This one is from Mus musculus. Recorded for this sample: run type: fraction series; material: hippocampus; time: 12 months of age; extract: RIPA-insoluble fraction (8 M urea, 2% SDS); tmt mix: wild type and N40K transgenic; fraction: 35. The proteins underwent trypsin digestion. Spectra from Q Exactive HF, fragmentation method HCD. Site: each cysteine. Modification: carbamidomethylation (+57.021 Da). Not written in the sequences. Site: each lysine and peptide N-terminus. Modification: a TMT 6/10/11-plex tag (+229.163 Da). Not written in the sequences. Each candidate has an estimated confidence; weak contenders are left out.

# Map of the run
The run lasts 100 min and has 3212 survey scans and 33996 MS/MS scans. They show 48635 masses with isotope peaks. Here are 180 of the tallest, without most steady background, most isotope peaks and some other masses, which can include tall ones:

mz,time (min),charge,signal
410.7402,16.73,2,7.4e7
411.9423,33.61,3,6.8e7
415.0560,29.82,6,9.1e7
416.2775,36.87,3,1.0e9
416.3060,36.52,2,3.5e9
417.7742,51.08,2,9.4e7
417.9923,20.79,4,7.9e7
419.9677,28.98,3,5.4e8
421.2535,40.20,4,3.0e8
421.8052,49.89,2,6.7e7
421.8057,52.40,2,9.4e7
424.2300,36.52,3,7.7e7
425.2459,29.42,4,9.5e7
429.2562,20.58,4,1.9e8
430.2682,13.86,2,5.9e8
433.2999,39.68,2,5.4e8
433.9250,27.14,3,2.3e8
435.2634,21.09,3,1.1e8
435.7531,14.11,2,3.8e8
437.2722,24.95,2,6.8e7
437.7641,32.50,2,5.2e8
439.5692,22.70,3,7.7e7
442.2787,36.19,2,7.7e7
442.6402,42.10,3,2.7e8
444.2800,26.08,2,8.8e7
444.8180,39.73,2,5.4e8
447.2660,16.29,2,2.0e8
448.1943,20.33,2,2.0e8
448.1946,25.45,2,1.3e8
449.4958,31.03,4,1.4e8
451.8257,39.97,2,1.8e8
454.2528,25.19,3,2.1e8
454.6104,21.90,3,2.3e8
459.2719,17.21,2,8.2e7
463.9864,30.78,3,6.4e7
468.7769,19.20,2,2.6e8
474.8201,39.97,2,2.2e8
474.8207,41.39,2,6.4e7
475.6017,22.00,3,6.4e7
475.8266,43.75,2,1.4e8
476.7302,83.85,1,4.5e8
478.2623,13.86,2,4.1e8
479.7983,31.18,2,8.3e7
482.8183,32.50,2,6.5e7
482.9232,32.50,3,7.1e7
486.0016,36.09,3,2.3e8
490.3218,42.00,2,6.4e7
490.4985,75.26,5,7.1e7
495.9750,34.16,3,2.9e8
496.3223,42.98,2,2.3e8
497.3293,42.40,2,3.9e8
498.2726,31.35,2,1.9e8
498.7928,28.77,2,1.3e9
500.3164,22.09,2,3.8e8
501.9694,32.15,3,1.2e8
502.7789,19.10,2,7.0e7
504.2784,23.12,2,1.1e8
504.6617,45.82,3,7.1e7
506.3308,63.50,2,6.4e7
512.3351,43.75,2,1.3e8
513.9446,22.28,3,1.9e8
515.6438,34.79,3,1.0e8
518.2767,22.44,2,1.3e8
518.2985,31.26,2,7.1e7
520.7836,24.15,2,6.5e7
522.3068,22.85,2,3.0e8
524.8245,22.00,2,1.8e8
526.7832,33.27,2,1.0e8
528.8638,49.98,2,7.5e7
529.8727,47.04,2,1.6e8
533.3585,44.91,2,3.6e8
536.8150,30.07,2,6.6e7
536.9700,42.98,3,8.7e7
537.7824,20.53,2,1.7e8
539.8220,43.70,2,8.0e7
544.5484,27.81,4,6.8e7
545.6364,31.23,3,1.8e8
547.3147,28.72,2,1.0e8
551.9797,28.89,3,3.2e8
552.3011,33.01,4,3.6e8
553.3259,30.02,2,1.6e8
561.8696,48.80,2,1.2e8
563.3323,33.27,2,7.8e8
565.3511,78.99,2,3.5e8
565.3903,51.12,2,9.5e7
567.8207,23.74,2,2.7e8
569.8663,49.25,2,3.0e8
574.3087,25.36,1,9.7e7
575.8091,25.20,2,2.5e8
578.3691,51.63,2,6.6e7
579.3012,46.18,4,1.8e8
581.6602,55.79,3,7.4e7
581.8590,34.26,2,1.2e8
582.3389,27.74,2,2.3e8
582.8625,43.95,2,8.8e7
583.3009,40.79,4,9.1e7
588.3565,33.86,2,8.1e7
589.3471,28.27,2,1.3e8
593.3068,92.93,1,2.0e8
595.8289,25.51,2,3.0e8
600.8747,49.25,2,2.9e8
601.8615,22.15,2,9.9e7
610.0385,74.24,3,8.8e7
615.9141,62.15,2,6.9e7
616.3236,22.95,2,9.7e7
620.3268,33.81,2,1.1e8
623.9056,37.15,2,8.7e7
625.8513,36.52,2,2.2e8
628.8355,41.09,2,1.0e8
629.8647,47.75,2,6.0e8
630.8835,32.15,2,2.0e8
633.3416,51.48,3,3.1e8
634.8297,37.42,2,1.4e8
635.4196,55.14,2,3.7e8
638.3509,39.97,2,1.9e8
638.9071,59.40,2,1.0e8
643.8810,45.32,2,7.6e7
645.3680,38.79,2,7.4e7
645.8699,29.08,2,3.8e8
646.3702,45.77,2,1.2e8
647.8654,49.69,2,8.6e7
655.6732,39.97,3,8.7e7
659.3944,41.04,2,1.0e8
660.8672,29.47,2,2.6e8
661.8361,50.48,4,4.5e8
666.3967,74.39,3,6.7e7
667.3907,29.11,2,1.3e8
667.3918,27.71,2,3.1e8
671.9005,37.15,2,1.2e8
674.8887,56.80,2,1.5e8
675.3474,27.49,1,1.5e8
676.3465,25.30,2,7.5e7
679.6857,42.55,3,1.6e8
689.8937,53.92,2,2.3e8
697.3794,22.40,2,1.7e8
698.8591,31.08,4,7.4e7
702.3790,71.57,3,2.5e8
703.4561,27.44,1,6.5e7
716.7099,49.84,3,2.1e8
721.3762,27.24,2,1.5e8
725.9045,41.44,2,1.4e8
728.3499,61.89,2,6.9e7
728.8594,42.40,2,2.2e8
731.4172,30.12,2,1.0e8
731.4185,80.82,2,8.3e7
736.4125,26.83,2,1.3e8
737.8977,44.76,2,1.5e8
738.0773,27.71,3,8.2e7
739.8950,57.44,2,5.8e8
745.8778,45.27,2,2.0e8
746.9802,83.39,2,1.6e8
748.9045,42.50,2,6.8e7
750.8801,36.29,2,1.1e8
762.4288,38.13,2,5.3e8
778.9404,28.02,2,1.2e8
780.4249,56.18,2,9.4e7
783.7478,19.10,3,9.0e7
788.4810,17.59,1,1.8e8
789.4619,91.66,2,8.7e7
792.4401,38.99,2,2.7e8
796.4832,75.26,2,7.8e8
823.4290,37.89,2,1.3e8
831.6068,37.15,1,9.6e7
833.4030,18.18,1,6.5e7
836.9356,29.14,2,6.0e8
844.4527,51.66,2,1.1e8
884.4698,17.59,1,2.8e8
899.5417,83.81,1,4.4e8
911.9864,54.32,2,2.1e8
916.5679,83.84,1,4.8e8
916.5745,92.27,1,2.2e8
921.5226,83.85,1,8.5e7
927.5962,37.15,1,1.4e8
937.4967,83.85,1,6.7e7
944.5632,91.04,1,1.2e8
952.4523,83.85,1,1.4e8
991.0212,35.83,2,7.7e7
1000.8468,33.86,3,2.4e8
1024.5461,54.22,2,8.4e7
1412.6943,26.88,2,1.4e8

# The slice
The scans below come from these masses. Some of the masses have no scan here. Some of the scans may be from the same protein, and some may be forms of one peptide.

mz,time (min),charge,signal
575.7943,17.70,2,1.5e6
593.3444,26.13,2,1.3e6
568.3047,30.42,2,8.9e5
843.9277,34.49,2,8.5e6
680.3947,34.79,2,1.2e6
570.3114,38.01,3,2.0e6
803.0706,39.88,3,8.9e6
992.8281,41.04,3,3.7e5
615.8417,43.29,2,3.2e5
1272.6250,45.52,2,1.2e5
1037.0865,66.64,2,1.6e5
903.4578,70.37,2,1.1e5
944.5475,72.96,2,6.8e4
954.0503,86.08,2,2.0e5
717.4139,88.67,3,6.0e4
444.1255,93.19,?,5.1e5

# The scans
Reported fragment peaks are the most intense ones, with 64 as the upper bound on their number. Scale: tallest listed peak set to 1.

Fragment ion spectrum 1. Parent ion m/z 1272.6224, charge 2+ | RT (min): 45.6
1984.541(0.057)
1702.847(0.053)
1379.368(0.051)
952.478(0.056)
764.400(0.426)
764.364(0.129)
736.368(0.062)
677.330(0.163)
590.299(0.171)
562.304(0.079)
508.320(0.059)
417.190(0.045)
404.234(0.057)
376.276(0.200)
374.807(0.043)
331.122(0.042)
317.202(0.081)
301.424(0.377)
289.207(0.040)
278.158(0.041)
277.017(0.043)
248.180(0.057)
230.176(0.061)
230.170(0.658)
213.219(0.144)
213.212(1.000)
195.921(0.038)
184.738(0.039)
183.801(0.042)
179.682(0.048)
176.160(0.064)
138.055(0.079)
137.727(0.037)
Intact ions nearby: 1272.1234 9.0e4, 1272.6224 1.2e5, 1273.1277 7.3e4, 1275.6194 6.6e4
Annotated peaks: y1 at 376.276, y4 at 764.400, y6 at 952.478, b1 at 317.202, b2 at 404.234, b4 at 590.299, b5 at 677.330, b6 at 764.364, a1 at 289.207, a4 at 562.304, a6 at 736.368, int(ENS) at 331.122, whole tag at 230.170
Possible peptides:
1) SSGESSPLENSSTVSTPCMK as its M+1 isotope | 80%
2) SSGESSPLEN(deam)SSTVSTPCMK | 10%
Source protein: StAR-related lipid transfer protein 13 (Stard13, Q923Q2)

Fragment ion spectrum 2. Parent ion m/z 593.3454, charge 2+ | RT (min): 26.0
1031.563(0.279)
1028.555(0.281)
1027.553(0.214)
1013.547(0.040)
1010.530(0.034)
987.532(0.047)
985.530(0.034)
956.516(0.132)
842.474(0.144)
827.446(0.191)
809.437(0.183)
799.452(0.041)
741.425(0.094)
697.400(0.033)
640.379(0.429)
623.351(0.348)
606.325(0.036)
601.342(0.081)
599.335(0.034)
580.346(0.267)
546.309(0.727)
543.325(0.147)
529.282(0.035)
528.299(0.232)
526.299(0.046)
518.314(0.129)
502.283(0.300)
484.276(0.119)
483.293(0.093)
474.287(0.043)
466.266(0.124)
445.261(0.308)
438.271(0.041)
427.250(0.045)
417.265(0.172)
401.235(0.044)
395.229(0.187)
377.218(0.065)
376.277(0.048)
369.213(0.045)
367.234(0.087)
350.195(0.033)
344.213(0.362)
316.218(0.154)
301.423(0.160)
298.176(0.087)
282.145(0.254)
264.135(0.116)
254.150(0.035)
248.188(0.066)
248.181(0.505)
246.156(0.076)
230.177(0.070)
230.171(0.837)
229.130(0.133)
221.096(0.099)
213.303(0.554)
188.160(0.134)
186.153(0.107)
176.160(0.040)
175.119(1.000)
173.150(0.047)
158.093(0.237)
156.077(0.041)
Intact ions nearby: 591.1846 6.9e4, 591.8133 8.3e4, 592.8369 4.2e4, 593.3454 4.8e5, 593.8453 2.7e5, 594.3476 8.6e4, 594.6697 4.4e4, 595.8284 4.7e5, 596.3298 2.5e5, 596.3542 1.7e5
Annotated peaks: y1 at 175.119, y2 at 246.156, y5 at 543.325, y6 at 640.379, y7 at 741.425, y8 at 842.474, b1 at 344.213, b2 at 445.261, b3 at 546.309, b6 at 827.446, y1-NH3 at 158.093, y2-NH3 at 229.130, y5-NH3 at 526.299, y6-NH3 at 623.351, b2-H2O at 427.250, b3-H2O at 528.299, b3-NH3 at 529.282, b6-H2O at 809.437, a1 at 316.218, a2 at 417.265, a3 at 518.314, a6 at 799.452, int(PPS-H2O) at 264.135, int(PPS) at 282.145, int(PSL) at 298.176, int(PSLA) at 369.213, int(PPSL) at 395.229, int(PPSLA) at 466.266, whole tag at 230.171
Possible peptides:
1) NTTPPSLAR | 99%
Source protein: Zinc finger C2HC domain-containing protein 1A (Zc2hc1a, Q8BJH1)

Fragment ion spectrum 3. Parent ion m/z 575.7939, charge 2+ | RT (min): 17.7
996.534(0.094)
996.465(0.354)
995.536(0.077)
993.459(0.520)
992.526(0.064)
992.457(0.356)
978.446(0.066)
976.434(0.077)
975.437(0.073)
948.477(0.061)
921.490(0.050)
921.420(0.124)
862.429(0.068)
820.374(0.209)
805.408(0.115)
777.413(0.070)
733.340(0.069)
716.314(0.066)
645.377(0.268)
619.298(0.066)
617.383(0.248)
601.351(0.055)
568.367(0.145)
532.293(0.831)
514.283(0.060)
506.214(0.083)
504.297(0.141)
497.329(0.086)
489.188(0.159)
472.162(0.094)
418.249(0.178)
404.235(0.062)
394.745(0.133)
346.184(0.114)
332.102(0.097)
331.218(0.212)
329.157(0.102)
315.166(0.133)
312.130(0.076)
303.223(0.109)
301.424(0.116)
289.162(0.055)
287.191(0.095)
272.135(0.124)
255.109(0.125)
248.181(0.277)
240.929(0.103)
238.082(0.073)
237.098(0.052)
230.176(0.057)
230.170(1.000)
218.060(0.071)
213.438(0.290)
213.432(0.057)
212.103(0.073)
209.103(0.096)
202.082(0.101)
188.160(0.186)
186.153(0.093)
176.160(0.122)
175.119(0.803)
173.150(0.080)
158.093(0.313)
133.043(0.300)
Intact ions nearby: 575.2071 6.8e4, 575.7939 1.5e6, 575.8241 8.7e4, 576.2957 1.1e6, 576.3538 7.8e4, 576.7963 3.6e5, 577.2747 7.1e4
Annotated peaks: y1 at 175.119, y2 at 289.162, y3 at 346.184, y4 at 506.214, y5 at 619.298, y6 at 733.340, y7 at 820.374, b1 at 331.218, b2 at 418.249, b3 at 532.293, b4 at 645.377, b5 at 805.408, b6 at 862.429, y1-NH3 at 158.093, y2-NH3 at 272.135, y3-NH3 at 329.157, y4-NH3 at 489.188, y6-NH3 at 716.314, b3-H2O at 514.283, a1 at 303.223, a3 at 504.297, a4 at 617.383, a5 at 777.413, int(SNL) at 315.166, int(CGN) at 332.102, imm. C(cam) at 133.043, whole tag at 230.170
Possible peptides:
1) TSNLCGNR | 90%
Source protein: Vexin (Vxn, Q8BG31)

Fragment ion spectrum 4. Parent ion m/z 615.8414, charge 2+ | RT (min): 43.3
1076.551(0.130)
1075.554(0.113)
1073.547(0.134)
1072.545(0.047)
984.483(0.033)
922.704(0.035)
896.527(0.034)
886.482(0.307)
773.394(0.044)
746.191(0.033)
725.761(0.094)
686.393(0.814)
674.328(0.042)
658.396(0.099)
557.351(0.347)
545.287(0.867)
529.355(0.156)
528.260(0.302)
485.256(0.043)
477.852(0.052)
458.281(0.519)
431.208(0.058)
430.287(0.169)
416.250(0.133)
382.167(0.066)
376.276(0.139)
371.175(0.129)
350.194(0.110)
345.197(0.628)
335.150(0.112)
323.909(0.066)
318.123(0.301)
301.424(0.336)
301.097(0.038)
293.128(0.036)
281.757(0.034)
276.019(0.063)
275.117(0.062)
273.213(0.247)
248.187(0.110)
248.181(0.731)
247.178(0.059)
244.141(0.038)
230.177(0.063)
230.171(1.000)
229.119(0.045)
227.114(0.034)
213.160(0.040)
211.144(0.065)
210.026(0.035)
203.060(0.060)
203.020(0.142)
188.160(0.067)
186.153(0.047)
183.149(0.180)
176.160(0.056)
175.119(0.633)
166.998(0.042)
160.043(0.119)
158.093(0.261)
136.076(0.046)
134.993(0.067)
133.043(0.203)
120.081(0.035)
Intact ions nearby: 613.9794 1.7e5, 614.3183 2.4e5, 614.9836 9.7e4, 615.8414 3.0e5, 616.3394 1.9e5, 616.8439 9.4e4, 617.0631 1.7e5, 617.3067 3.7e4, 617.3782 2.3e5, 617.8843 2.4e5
Annotated peaks: y1 at 175.119, y2 at 335.150, y4 at 545.287, y5 at 674.328, y6 at 773.394, y7 at 886.482, b1 at 345.197, b2 at 458.281, b3 at 557.351, b4 at 686.393, b6 at 896.527, y1-NH3 at 158.093, y2-NH3 at 318.123, y3-NH3 at 431.208, y4-NH3 at 528.260, a2 at 430.287, a3 at 529.355, a4 at 658.396, int(PL-CO) at 183.149, int(PL) at 211.144, int(LV) at 213.160, int(VE) at 229.119, int(PLC) at 371.175, imm. C(cam) at 133.043, whole tag at 230.171
Possible peptides:
1) DLVEPLCR | 99%
Source protein: StAR-related lipid transfer protein 13 (Stard13, Q923Q2)

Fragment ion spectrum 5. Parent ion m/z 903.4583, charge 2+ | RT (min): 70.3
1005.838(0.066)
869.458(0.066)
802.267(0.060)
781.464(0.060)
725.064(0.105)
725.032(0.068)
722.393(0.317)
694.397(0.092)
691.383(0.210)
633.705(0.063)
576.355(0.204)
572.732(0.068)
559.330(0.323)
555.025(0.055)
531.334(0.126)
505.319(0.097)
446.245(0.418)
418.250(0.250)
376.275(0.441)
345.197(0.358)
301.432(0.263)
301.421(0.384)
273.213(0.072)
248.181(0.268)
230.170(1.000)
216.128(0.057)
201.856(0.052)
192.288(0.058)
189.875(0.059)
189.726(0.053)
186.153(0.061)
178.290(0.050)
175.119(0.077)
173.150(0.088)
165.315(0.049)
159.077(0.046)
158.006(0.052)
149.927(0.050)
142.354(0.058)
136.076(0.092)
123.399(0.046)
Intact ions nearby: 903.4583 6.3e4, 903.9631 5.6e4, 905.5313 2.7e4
Annotated peaks: y1 at 376.275, y2 at 505.319, y3 at 576.355, y4 at 691.383, b1 at 345.197, b2 at 446.245, b3 at 559.330, b4 at 722.393, b5 at 869.458, a2 at 418.250, a3 at 531.334, a4 at 694.397, imm. Y at 136.076, whole tag at 230.170
Possible peptides:
1) DTLYFMDDAEK | 99%
Source protein: Long-chain fatty acid transport protein 2 (Slc27a2, O35488)

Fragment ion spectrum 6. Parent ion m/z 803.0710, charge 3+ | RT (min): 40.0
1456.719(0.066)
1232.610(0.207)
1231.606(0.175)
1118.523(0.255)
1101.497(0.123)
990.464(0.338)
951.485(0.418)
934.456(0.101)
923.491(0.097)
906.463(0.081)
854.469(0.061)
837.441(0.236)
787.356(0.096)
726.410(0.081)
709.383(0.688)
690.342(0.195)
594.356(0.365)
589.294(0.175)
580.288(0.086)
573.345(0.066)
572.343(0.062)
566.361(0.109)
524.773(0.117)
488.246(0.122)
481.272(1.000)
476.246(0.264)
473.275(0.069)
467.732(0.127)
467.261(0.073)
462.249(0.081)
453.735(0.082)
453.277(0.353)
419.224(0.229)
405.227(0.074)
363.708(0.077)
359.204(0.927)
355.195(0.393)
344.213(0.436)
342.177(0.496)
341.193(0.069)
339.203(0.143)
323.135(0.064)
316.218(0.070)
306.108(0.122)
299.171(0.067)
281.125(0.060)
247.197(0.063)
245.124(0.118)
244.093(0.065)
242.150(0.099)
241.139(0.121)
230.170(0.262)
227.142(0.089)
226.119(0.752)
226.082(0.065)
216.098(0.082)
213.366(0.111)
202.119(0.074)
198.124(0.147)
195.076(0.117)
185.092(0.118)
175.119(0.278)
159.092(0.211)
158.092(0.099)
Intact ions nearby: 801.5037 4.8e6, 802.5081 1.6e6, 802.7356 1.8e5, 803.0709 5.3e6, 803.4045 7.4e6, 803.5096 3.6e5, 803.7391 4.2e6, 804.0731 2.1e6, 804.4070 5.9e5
Annotated peaks: y1 at 175.119, y3 at 359.204, y4 at 488.246, y5 at 589.294, y6 at 690.342, y8 at 990.464, y9 at 1118.523, y10 at 1231.606, y12 at 1456.719, b1 at 344.213, b2 at 481.272, b2²⁺ at 241.139, b3 at 594.356, b4 at 709.383, b4²⁺ at 355.195, b5 at 837.441, b5²⁺ at 419.224, b6 at 951.485, b6²⁺ at 476.246, b7²⁺ at 524.773, y1-NH3 at 158.092, y2-NH3 at 245.124, y3-H2O at 341.193, y3-NH3 at 342.177, y7-NH3 at 787.356, y9-NH3 at 1101.497, b6-NH3 at 934.456, b6-NH3²⁺ at 467.732, b8-NH3²⁺ at 580.288, a1 at 316.218, a2 at 453.277, a3 at 566.361, a6 at 923.491, int(PS) at 185.092, int(PQ-CO) at 198.124, int(NT) at 216.098, int(PQ) at 226.119, int(QL) at 242.150, int(DQ) at 244.093, int(PQL) at 339.203, int(PQLQ) at 467.261, imm. W at 159.092, whole tag at 230.170, y10 M+1 at 1232.610
Possible peptides:
1) NHLDQNPQLQWNTTEPSR | 99%
Source protein: Gamma-aminobutyric acid type B receptor subunit 2 (Gabbr2, Q80T41)

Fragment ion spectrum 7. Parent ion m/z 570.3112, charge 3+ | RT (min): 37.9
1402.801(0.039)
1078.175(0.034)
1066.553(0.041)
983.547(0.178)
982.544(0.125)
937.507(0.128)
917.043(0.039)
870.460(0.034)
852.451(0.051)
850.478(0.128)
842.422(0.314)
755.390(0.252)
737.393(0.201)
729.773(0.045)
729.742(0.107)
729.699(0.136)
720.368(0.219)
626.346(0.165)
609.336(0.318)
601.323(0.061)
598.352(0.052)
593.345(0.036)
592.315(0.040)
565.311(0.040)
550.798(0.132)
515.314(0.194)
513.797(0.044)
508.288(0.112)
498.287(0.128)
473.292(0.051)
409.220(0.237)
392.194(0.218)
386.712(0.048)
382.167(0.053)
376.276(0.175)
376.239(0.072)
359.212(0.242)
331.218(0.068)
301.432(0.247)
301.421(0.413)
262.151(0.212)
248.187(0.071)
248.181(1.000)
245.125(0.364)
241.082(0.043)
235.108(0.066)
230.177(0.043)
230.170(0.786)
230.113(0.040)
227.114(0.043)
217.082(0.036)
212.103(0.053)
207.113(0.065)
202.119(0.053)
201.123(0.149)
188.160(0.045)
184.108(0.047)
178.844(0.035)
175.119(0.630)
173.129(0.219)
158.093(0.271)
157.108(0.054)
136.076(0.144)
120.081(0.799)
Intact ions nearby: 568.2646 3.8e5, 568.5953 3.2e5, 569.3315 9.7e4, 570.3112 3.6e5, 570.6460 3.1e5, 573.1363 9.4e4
Annotated peaks: y1 at 175.119, y2 at 262.151, y3 at 409.220, y4 at 508.288, y5 at 609.336, y6 at 737.393, y7 at 850.478, y8 at 937.507, y9 at 1066.553, b1 at 359.212, b2 at 515.314, b4²⁺ at 386.712, b7²⁺ at 550.798, b8²⁺ at 601.323, y1-H2O at 157.108, y1-NH3 at 158.093, y2-NH3 at 245.125, y3-NH3 at 392.194, y6-NH3 at 720.368, b2-NH3 at 498.287, b3-NH3 at 626.346, b4-NH3 at 755.390, b5-NH3 at 842.422, a1 at 331.218, int(SL-CO) at 173.129, int(SL) at 201.123, int(QT-CO) at 202.119, int(FS-CO) at 207.113, int(QT-H2O) at 212.103, int(ES) at 217.082, int(QT) at 230.113, int(FS) at 235.108, imm. F at 120.081, whole tag at 230.170
Possible peptides:
1) ERQESLQTVFSR | 99%
Source protein: Microtubule-actin cross-linking factor 1, isoforms 1/2/3/4 (Macf1, Q9QXZ0)

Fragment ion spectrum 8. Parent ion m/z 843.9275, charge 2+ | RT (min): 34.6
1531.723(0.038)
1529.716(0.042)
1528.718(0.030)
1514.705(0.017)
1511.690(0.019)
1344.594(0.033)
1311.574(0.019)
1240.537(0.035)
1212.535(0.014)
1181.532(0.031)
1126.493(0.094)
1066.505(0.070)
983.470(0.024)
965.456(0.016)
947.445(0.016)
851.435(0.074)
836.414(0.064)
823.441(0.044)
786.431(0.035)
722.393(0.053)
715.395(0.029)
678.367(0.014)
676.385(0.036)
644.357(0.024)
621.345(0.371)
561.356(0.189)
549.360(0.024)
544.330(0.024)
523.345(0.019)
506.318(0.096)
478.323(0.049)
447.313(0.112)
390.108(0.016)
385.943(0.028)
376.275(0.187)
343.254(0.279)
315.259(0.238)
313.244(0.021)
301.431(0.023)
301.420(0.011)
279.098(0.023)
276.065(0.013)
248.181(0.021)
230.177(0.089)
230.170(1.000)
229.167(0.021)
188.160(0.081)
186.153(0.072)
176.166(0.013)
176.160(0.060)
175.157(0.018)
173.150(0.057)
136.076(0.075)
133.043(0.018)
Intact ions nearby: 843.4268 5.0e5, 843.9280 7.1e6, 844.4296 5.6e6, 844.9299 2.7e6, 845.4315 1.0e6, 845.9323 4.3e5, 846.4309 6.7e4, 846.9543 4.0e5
Annotated peaks: y1 at 376.275, y2 at 447.313, y3 at 561.356, y4 at 676.385, y5 at 836.414, y6 at 965.456, y7 at 1066.505, y8 at 1181.532, y9 at 1344.594, b1 at 343.254, b2 at 506.318, b3 at 621.345, b4 at 722.393, b5 at 851.435, b7 at 1126.493, b8 at 1240.537, b9 at 1311.574, y3-NH3 at 544.330, y6-H2O at 947.445, a1 at 315.259, a2 at 478.323, a5 at 823.441, a8 at 1212.535, int(CD) at 276.065, int(YD) at 279.098, int(CDN) at 390.108, imm. C(cam) at 133.043, imm. Y at 136.076, whole tag at 230.170
Possible peptides:
1) LYDTECDNAK | 99%
Source protein: Gamma-aminobutyric acid type B receptor subunit 2 (Gabbr2, Q80T41)

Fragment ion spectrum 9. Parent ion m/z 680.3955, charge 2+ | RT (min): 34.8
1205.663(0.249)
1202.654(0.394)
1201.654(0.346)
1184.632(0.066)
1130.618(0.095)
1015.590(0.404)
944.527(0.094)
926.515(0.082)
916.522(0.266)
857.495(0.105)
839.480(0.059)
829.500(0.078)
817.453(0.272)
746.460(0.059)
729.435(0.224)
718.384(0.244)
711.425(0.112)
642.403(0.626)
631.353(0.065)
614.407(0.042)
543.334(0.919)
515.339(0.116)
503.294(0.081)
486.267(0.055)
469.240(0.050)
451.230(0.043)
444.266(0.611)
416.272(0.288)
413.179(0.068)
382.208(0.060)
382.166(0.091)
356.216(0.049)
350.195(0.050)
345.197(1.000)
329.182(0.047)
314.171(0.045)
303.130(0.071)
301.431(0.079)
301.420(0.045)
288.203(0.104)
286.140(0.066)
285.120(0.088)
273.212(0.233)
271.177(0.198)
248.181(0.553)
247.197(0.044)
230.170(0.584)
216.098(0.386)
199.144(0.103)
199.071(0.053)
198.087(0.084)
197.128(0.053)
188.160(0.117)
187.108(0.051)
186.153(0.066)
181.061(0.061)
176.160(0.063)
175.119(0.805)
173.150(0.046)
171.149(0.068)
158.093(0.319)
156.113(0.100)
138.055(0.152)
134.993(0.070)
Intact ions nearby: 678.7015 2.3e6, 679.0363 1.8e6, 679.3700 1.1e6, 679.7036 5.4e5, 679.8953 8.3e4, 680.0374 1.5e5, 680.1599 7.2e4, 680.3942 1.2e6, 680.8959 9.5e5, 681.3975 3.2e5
Annotated peaks: y1 at 175.119, y2 at 288.203, y4 at 503.294, y5 at 631.353, y6 at 718.384, y7 at 817.453, y8 at 916.522, y9 at 1015.590, b1 at 345.197, b2 at 444.266, b3 at 543.334, b4 at 642.403, b5 at 729.435, b6 at 857.495, b7 at 944.527, y1-NH3 at 158.093, y2-NH3 at 271.177, y4-NH3 at 486.267, b5-H2O at 711.425, b6-H2O at 839.480, b7-H2O at 926.515, a2 at 416.272, a3 at 515.339, a4 at 614.407, a6 at 829.500, int(VV-CO) at 171.149, int(VS) at 187.108, int(SQ-H2O) at 198.087, int(VV) at 199.144, int(SQ) at 216.098, int(SQS-H2O) at 285.120, int(SQS) at 303.130, int(SQL) at 329.182, whole tag at 230.170
Possible peptides:
1) DVVVSQSQLR | 99%
Source protein: Cytosolic 5'-nucleotidase 1A (Nt5c1a, A3KFX0)

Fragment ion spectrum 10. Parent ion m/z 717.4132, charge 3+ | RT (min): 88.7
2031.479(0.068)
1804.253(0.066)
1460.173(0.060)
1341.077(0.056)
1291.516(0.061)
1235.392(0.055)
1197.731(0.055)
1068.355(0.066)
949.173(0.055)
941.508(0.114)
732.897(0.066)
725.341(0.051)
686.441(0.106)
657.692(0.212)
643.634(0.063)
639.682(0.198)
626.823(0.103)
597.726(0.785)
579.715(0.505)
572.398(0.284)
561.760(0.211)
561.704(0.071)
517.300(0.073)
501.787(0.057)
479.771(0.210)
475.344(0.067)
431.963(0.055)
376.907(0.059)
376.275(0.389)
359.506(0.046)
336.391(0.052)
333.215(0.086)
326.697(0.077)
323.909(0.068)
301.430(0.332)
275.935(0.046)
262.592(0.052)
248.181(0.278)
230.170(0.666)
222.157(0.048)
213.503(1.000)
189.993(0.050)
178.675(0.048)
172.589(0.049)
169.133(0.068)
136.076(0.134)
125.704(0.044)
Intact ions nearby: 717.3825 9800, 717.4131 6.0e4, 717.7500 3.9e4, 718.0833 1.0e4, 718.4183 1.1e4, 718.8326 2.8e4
Annotated peaks: y1 at 376.275, y2 at 475.344, y3 at 572.398, y4 at 686.441, b3 at 517.300, b7²⁺ at 479.771, b9²⁺ at 626.823, b11²⁺ at 732.897, b7-NH3 at 941.508, a1 at 333.215, imm. Y at 136.076, whole tag at 230.170
Possible peptides:
1) MGVGRLDMYVLNPVK | 99%
Source protein: Microtubule-associated protein 1A (Map1a, Q9QYR6)

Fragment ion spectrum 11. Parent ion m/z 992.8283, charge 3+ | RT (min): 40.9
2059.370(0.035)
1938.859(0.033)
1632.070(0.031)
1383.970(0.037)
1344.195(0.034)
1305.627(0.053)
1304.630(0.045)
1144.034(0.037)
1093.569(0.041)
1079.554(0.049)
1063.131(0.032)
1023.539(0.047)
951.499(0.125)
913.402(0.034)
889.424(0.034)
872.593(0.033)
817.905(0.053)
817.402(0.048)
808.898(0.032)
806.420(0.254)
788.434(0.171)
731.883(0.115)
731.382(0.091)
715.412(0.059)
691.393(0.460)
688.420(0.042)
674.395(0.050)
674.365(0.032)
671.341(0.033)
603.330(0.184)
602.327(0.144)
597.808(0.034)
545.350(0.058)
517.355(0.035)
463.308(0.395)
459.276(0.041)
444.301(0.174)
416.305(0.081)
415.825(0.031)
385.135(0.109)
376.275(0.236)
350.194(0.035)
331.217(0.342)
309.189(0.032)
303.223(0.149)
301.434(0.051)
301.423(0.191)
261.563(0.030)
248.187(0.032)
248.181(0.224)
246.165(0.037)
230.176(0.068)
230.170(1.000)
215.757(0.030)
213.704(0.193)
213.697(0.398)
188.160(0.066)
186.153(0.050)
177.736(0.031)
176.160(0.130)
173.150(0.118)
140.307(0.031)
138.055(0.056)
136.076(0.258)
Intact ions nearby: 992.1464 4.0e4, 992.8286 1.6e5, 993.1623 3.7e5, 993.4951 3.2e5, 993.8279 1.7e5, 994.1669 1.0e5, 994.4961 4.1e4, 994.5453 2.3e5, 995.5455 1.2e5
Annotated peaks: y1 at 376.275, y2 at 463.308, y5 at 691.393, y6 at 806.420, y9 at 1079.554, b1 at 331.217, b2 at 444.301, b3 at 545.350, b4 at 674.395, b5 at 788.434, b6 at 951.499, b8 at 1093.569, b11²⁺ at 731.382, b13²⁺ at 817.402, y5-NH3 at 674.365, b13-NH3²⁺ at 808.898, a1 at 303.223, a2 at 416.305, a3 at 517.355, int(PDGD) at 385.135, imm. Y at 136.076, whole tag at 230.170, b11²⁺ M+1 at 731.883, b13²⁺ M+1 at 817.905
Possible peptides:
1) TLTENYAARPDGDYTSSVN(deam)GGNSK | 90%
Source protein: Zinc finger C2HC domain-containing protein 1A (Zc2hc1a, Q8BJH1)

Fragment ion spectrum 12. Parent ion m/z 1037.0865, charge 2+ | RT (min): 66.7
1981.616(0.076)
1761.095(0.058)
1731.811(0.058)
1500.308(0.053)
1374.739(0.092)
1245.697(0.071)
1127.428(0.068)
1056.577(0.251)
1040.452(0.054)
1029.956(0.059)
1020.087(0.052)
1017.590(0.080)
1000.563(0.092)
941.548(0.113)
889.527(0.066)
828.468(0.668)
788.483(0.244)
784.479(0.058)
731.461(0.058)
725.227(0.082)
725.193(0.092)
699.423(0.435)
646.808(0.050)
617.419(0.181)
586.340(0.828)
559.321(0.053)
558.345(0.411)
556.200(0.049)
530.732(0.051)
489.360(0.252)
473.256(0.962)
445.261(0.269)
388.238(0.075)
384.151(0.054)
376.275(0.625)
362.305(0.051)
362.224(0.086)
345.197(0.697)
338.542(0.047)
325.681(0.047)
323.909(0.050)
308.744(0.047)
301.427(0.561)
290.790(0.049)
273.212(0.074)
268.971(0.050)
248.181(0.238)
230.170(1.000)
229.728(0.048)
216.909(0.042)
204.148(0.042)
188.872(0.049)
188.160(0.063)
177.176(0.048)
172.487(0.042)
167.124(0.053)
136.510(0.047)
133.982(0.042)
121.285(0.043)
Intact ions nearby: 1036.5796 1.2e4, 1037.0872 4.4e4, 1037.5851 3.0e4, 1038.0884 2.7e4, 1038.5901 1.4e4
Annotated peaks: y1 at 376.275, y2 at 489.360, y3 at 617.419, y4 at 731.461, y5 at 788.483, y6 at 889.527, y7 at 1017.590, y9 at 1245.697, y10 at 1374.739, b1 at 345.197, b2 at 473.256, b3 at 586.340, b4 at 699.423, b5 at 828.468, b6 at 941.548, b7 at 1056.577, y7-NH3 at 1000.563, a2 at 445.261, a3 at 558.345, whole tag at 230.170
Possible peptides:
1) DQIIELDQTGNQLK | 99%
Source protein: Microtubule-actin cross-linking factor 1, isoforms 1/2/3/4 (Macf1, Q9QXZ0)

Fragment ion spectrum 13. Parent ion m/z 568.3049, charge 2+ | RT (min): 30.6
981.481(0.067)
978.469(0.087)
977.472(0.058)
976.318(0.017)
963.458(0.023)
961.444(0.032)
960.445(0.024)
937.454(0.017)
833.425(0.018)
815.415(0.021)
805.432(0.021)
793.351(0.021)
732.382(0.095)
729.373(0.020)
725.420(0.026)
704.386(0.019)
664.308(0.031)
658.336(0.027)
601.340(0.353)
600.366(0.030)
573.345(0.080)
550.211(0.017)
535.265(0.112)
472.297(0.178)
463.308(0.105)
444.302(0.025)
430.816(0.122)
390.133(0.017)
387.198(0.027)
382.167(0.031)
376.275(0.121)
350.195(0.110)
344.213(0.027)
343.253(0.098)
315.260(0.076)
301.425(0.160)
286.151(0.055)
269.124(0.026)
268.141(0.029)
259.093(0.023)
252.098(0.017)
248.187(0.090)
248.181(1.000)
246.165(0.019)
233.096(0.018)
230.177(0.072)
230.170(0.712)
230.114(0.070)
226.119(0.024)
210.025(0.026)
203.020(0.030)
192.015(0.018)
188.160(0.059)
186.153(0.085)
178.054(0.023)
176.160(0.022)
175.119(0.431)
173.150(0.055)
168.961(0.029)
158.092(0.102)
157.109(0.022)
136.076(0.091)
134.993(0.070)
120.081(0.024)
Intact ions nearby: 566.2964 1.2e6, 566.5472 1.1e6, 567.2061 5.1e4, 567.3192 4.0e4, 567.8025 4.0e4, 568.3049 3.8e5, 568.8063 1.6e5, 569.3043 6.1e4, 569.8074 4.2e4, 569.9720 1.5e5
Annotated peaks: y1 at 175.119, y4 at 535.265, y5 at 664.308, y6 at 793.351, b1 at 343.253, b2 at 472.297, b3 at 601.340, b4 at 732.382, b5 at 833.425, y1-H2O at 157.109, y1-NH3 at 158.092, y2-NH3 at 286.151, y3-NH3 at 387.198, b5-H2O at 815.415, a1 at 315.260, a2 at 444.302, a3 at 573.345, a4 at 704.386, a5 at 805.432, int(EEM) at 390.133, whole tag at 230.170
Possible peptides:
1) LEEMTQR | 99%
Source protein: Microtubule-actin cross-linking factor 1, isoforms 1/2/3/4 (Macf1, Q9QXZ0) (or a close relative)

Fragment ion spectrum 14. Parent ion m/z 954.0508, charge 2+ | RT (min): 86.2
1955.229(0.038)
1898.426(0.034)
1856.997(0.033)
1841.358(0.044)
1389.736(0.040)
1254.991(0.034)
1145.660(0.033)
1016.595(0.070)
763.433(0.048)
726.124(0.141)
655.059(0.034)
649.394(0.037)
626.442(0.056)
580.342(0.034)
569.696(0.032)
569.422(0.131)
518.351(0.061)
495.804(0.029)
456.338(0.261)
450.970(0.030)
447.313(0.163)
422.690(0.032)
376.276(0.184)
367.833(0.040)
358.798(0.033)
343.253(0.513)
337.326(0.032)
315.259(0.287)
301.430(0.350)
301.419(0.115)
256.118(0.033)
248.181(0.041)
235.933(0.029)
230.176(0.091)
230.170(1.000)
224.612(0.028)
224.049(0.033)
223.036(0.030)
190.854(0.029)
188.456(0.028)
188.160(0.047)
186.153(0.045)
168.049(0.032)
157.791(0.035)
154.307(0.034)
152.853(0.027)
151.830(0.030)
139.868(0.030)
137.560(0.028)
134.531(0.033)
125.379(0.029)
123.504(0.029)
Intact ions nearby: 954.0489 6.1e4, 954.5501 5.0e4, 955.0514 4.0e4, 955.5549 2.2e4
Annotated peaks: y1 at 376.276, y2 at 447.313, y3 at 518.351, y4 at 649.394, y5 at 763.433, b1 at 343.253, b2 at 456.338, b3 at 569.422, b4 at 626.442, b7 at 1016.595, b10 at 1389.736, a1 at 315.259, whole tag at 230.170
Possible peptides:
1) IILGQFDQNMAAK | 99%
Source protein: Gamma-aminobutyric acid type B receptor subunit 2 (Gabbr2, Q80T41)

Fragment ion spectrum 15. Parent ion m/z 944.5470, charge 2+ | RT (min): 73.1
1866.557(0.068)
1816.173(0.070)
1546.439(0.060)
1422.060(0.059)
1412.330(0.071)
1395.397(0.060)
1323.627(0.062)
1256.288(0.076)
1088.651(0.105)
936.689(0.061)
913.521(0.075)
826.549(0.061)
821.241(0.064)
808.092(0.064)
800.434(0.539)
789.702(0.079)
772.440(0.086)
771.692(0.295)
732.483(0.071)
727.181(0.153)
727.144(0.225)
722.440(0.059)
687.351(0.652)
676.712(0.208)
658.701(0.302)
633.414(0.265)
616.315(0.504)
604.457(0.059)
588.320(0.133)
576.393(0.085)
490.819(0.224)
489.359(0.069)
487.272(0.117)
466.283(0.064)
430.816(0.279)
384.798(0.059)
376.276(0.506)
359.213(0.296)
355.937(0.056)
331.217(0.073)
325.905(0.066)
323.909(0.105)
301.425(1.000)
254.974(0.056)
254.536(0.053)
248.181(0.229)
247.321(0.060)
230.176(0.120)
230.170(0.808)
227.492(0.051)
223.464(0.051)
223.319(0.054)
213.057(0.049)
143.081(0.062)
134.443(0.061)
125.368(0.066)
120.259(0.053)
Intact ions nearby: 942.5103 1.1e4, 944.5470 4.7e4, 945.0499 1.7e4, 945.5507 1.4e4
Annotated peaks: y1 at 376.276, y2 at 489.359, y3 at 576.393, y4 at 633.414, y5 at 732.483, y8 at 1088.651, b1 at 359.213, b2 at 487.272, b3 at 616.315, b4 at 687.351, b5 at 800.434, b6 at 913.521, a1 at 331.217, a3 at 588.320, a5 at 772.440, whole tag at 230.170
Possible peptides:
1) EQEAIIENVGSLK | 99%
Source protein: Microtubule-actin cross-linking factor 1, isoforms 1/2/3/4 (Macf1, Q9QXZ0)

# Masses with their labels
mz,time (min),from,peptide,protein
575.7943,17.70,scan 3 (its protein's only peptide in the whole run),TSNLCGNR,Vxn (rests on one peptide)
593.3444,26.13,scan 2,NTTPPSLAR,Zc2hc1a
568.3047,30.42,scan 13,LEEMTQR,Macf1 (or a close relative)
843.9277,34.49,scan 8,LYDTECDNAK,Gabbr2
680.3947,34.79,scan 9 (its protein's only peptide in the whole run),DVVVSQSQLR,Nt5c1a (rests on one peptide)
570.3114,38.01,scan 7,ERQESLQTVFSR,Macf1
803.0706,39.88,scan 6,NHLDQNPQLQWNTTEPSR,Gabbr2
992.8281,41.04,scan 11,TLTENYAARPDGDYTSSVN(deam)GGNSK,Zc2hc1a
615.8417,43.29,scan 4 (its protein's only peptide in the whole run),DLVEPLCR,Stard13 (rests on one peptide)
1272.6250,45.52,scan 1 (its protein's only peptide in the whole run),SSGESSPLENSSTVSTPCMK as its M+1 isotope (uncertain),Stard13 (rests on one peptide)
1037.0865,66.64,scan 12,DQIIELDQTGNQLK,Macf1
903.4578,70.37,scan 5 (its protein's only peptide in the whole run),DTLYFMDDAEK,Slc27a2 (rests on one peptide)
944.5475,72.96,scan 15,EQEAIIENVGSLK,Macf1
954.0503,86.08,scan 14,IILGQFDQNMAAK,Gabbr2
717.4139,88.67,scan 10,MGVGRLDMYVLNPVK,Map1a
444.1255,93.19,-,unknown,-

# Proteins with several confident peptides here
- Scans 1 and 4: 2 peptides of StAR-related lipid transfer protein 13 (Stard13, Q923Q2). These scans cover residues 101-108 and 329-348 of its 1113 residues.
- Scans 2 and 11: 2 peptides of Zinc finger C2HC domain-containing protein 1A (Zc2hc1a, Q8BJH1). These scans cover residues 241-249 and 262-285 of its 324 residues.
- Scans 6, 8 and 14: 3 peptides of Gamma-aminobutyric acid type B receptor subunit 2 (Gabbr2, Q80T41). These scans cover residues 102-111, 249-261 and 855-872 of its 940 residues.
- Scans 7, 12, 13 and 15: 4 peptides of Microtubule-actin cross-linking factor 1, isoforms 1/2/3/4 (Macf1, Q9QXZ0). These scans cover residues 2090-2102, 4417-4428, 4969-4975 and 6453-6466 of its 7354 residues. 1 of the peptides could also come from a close relative.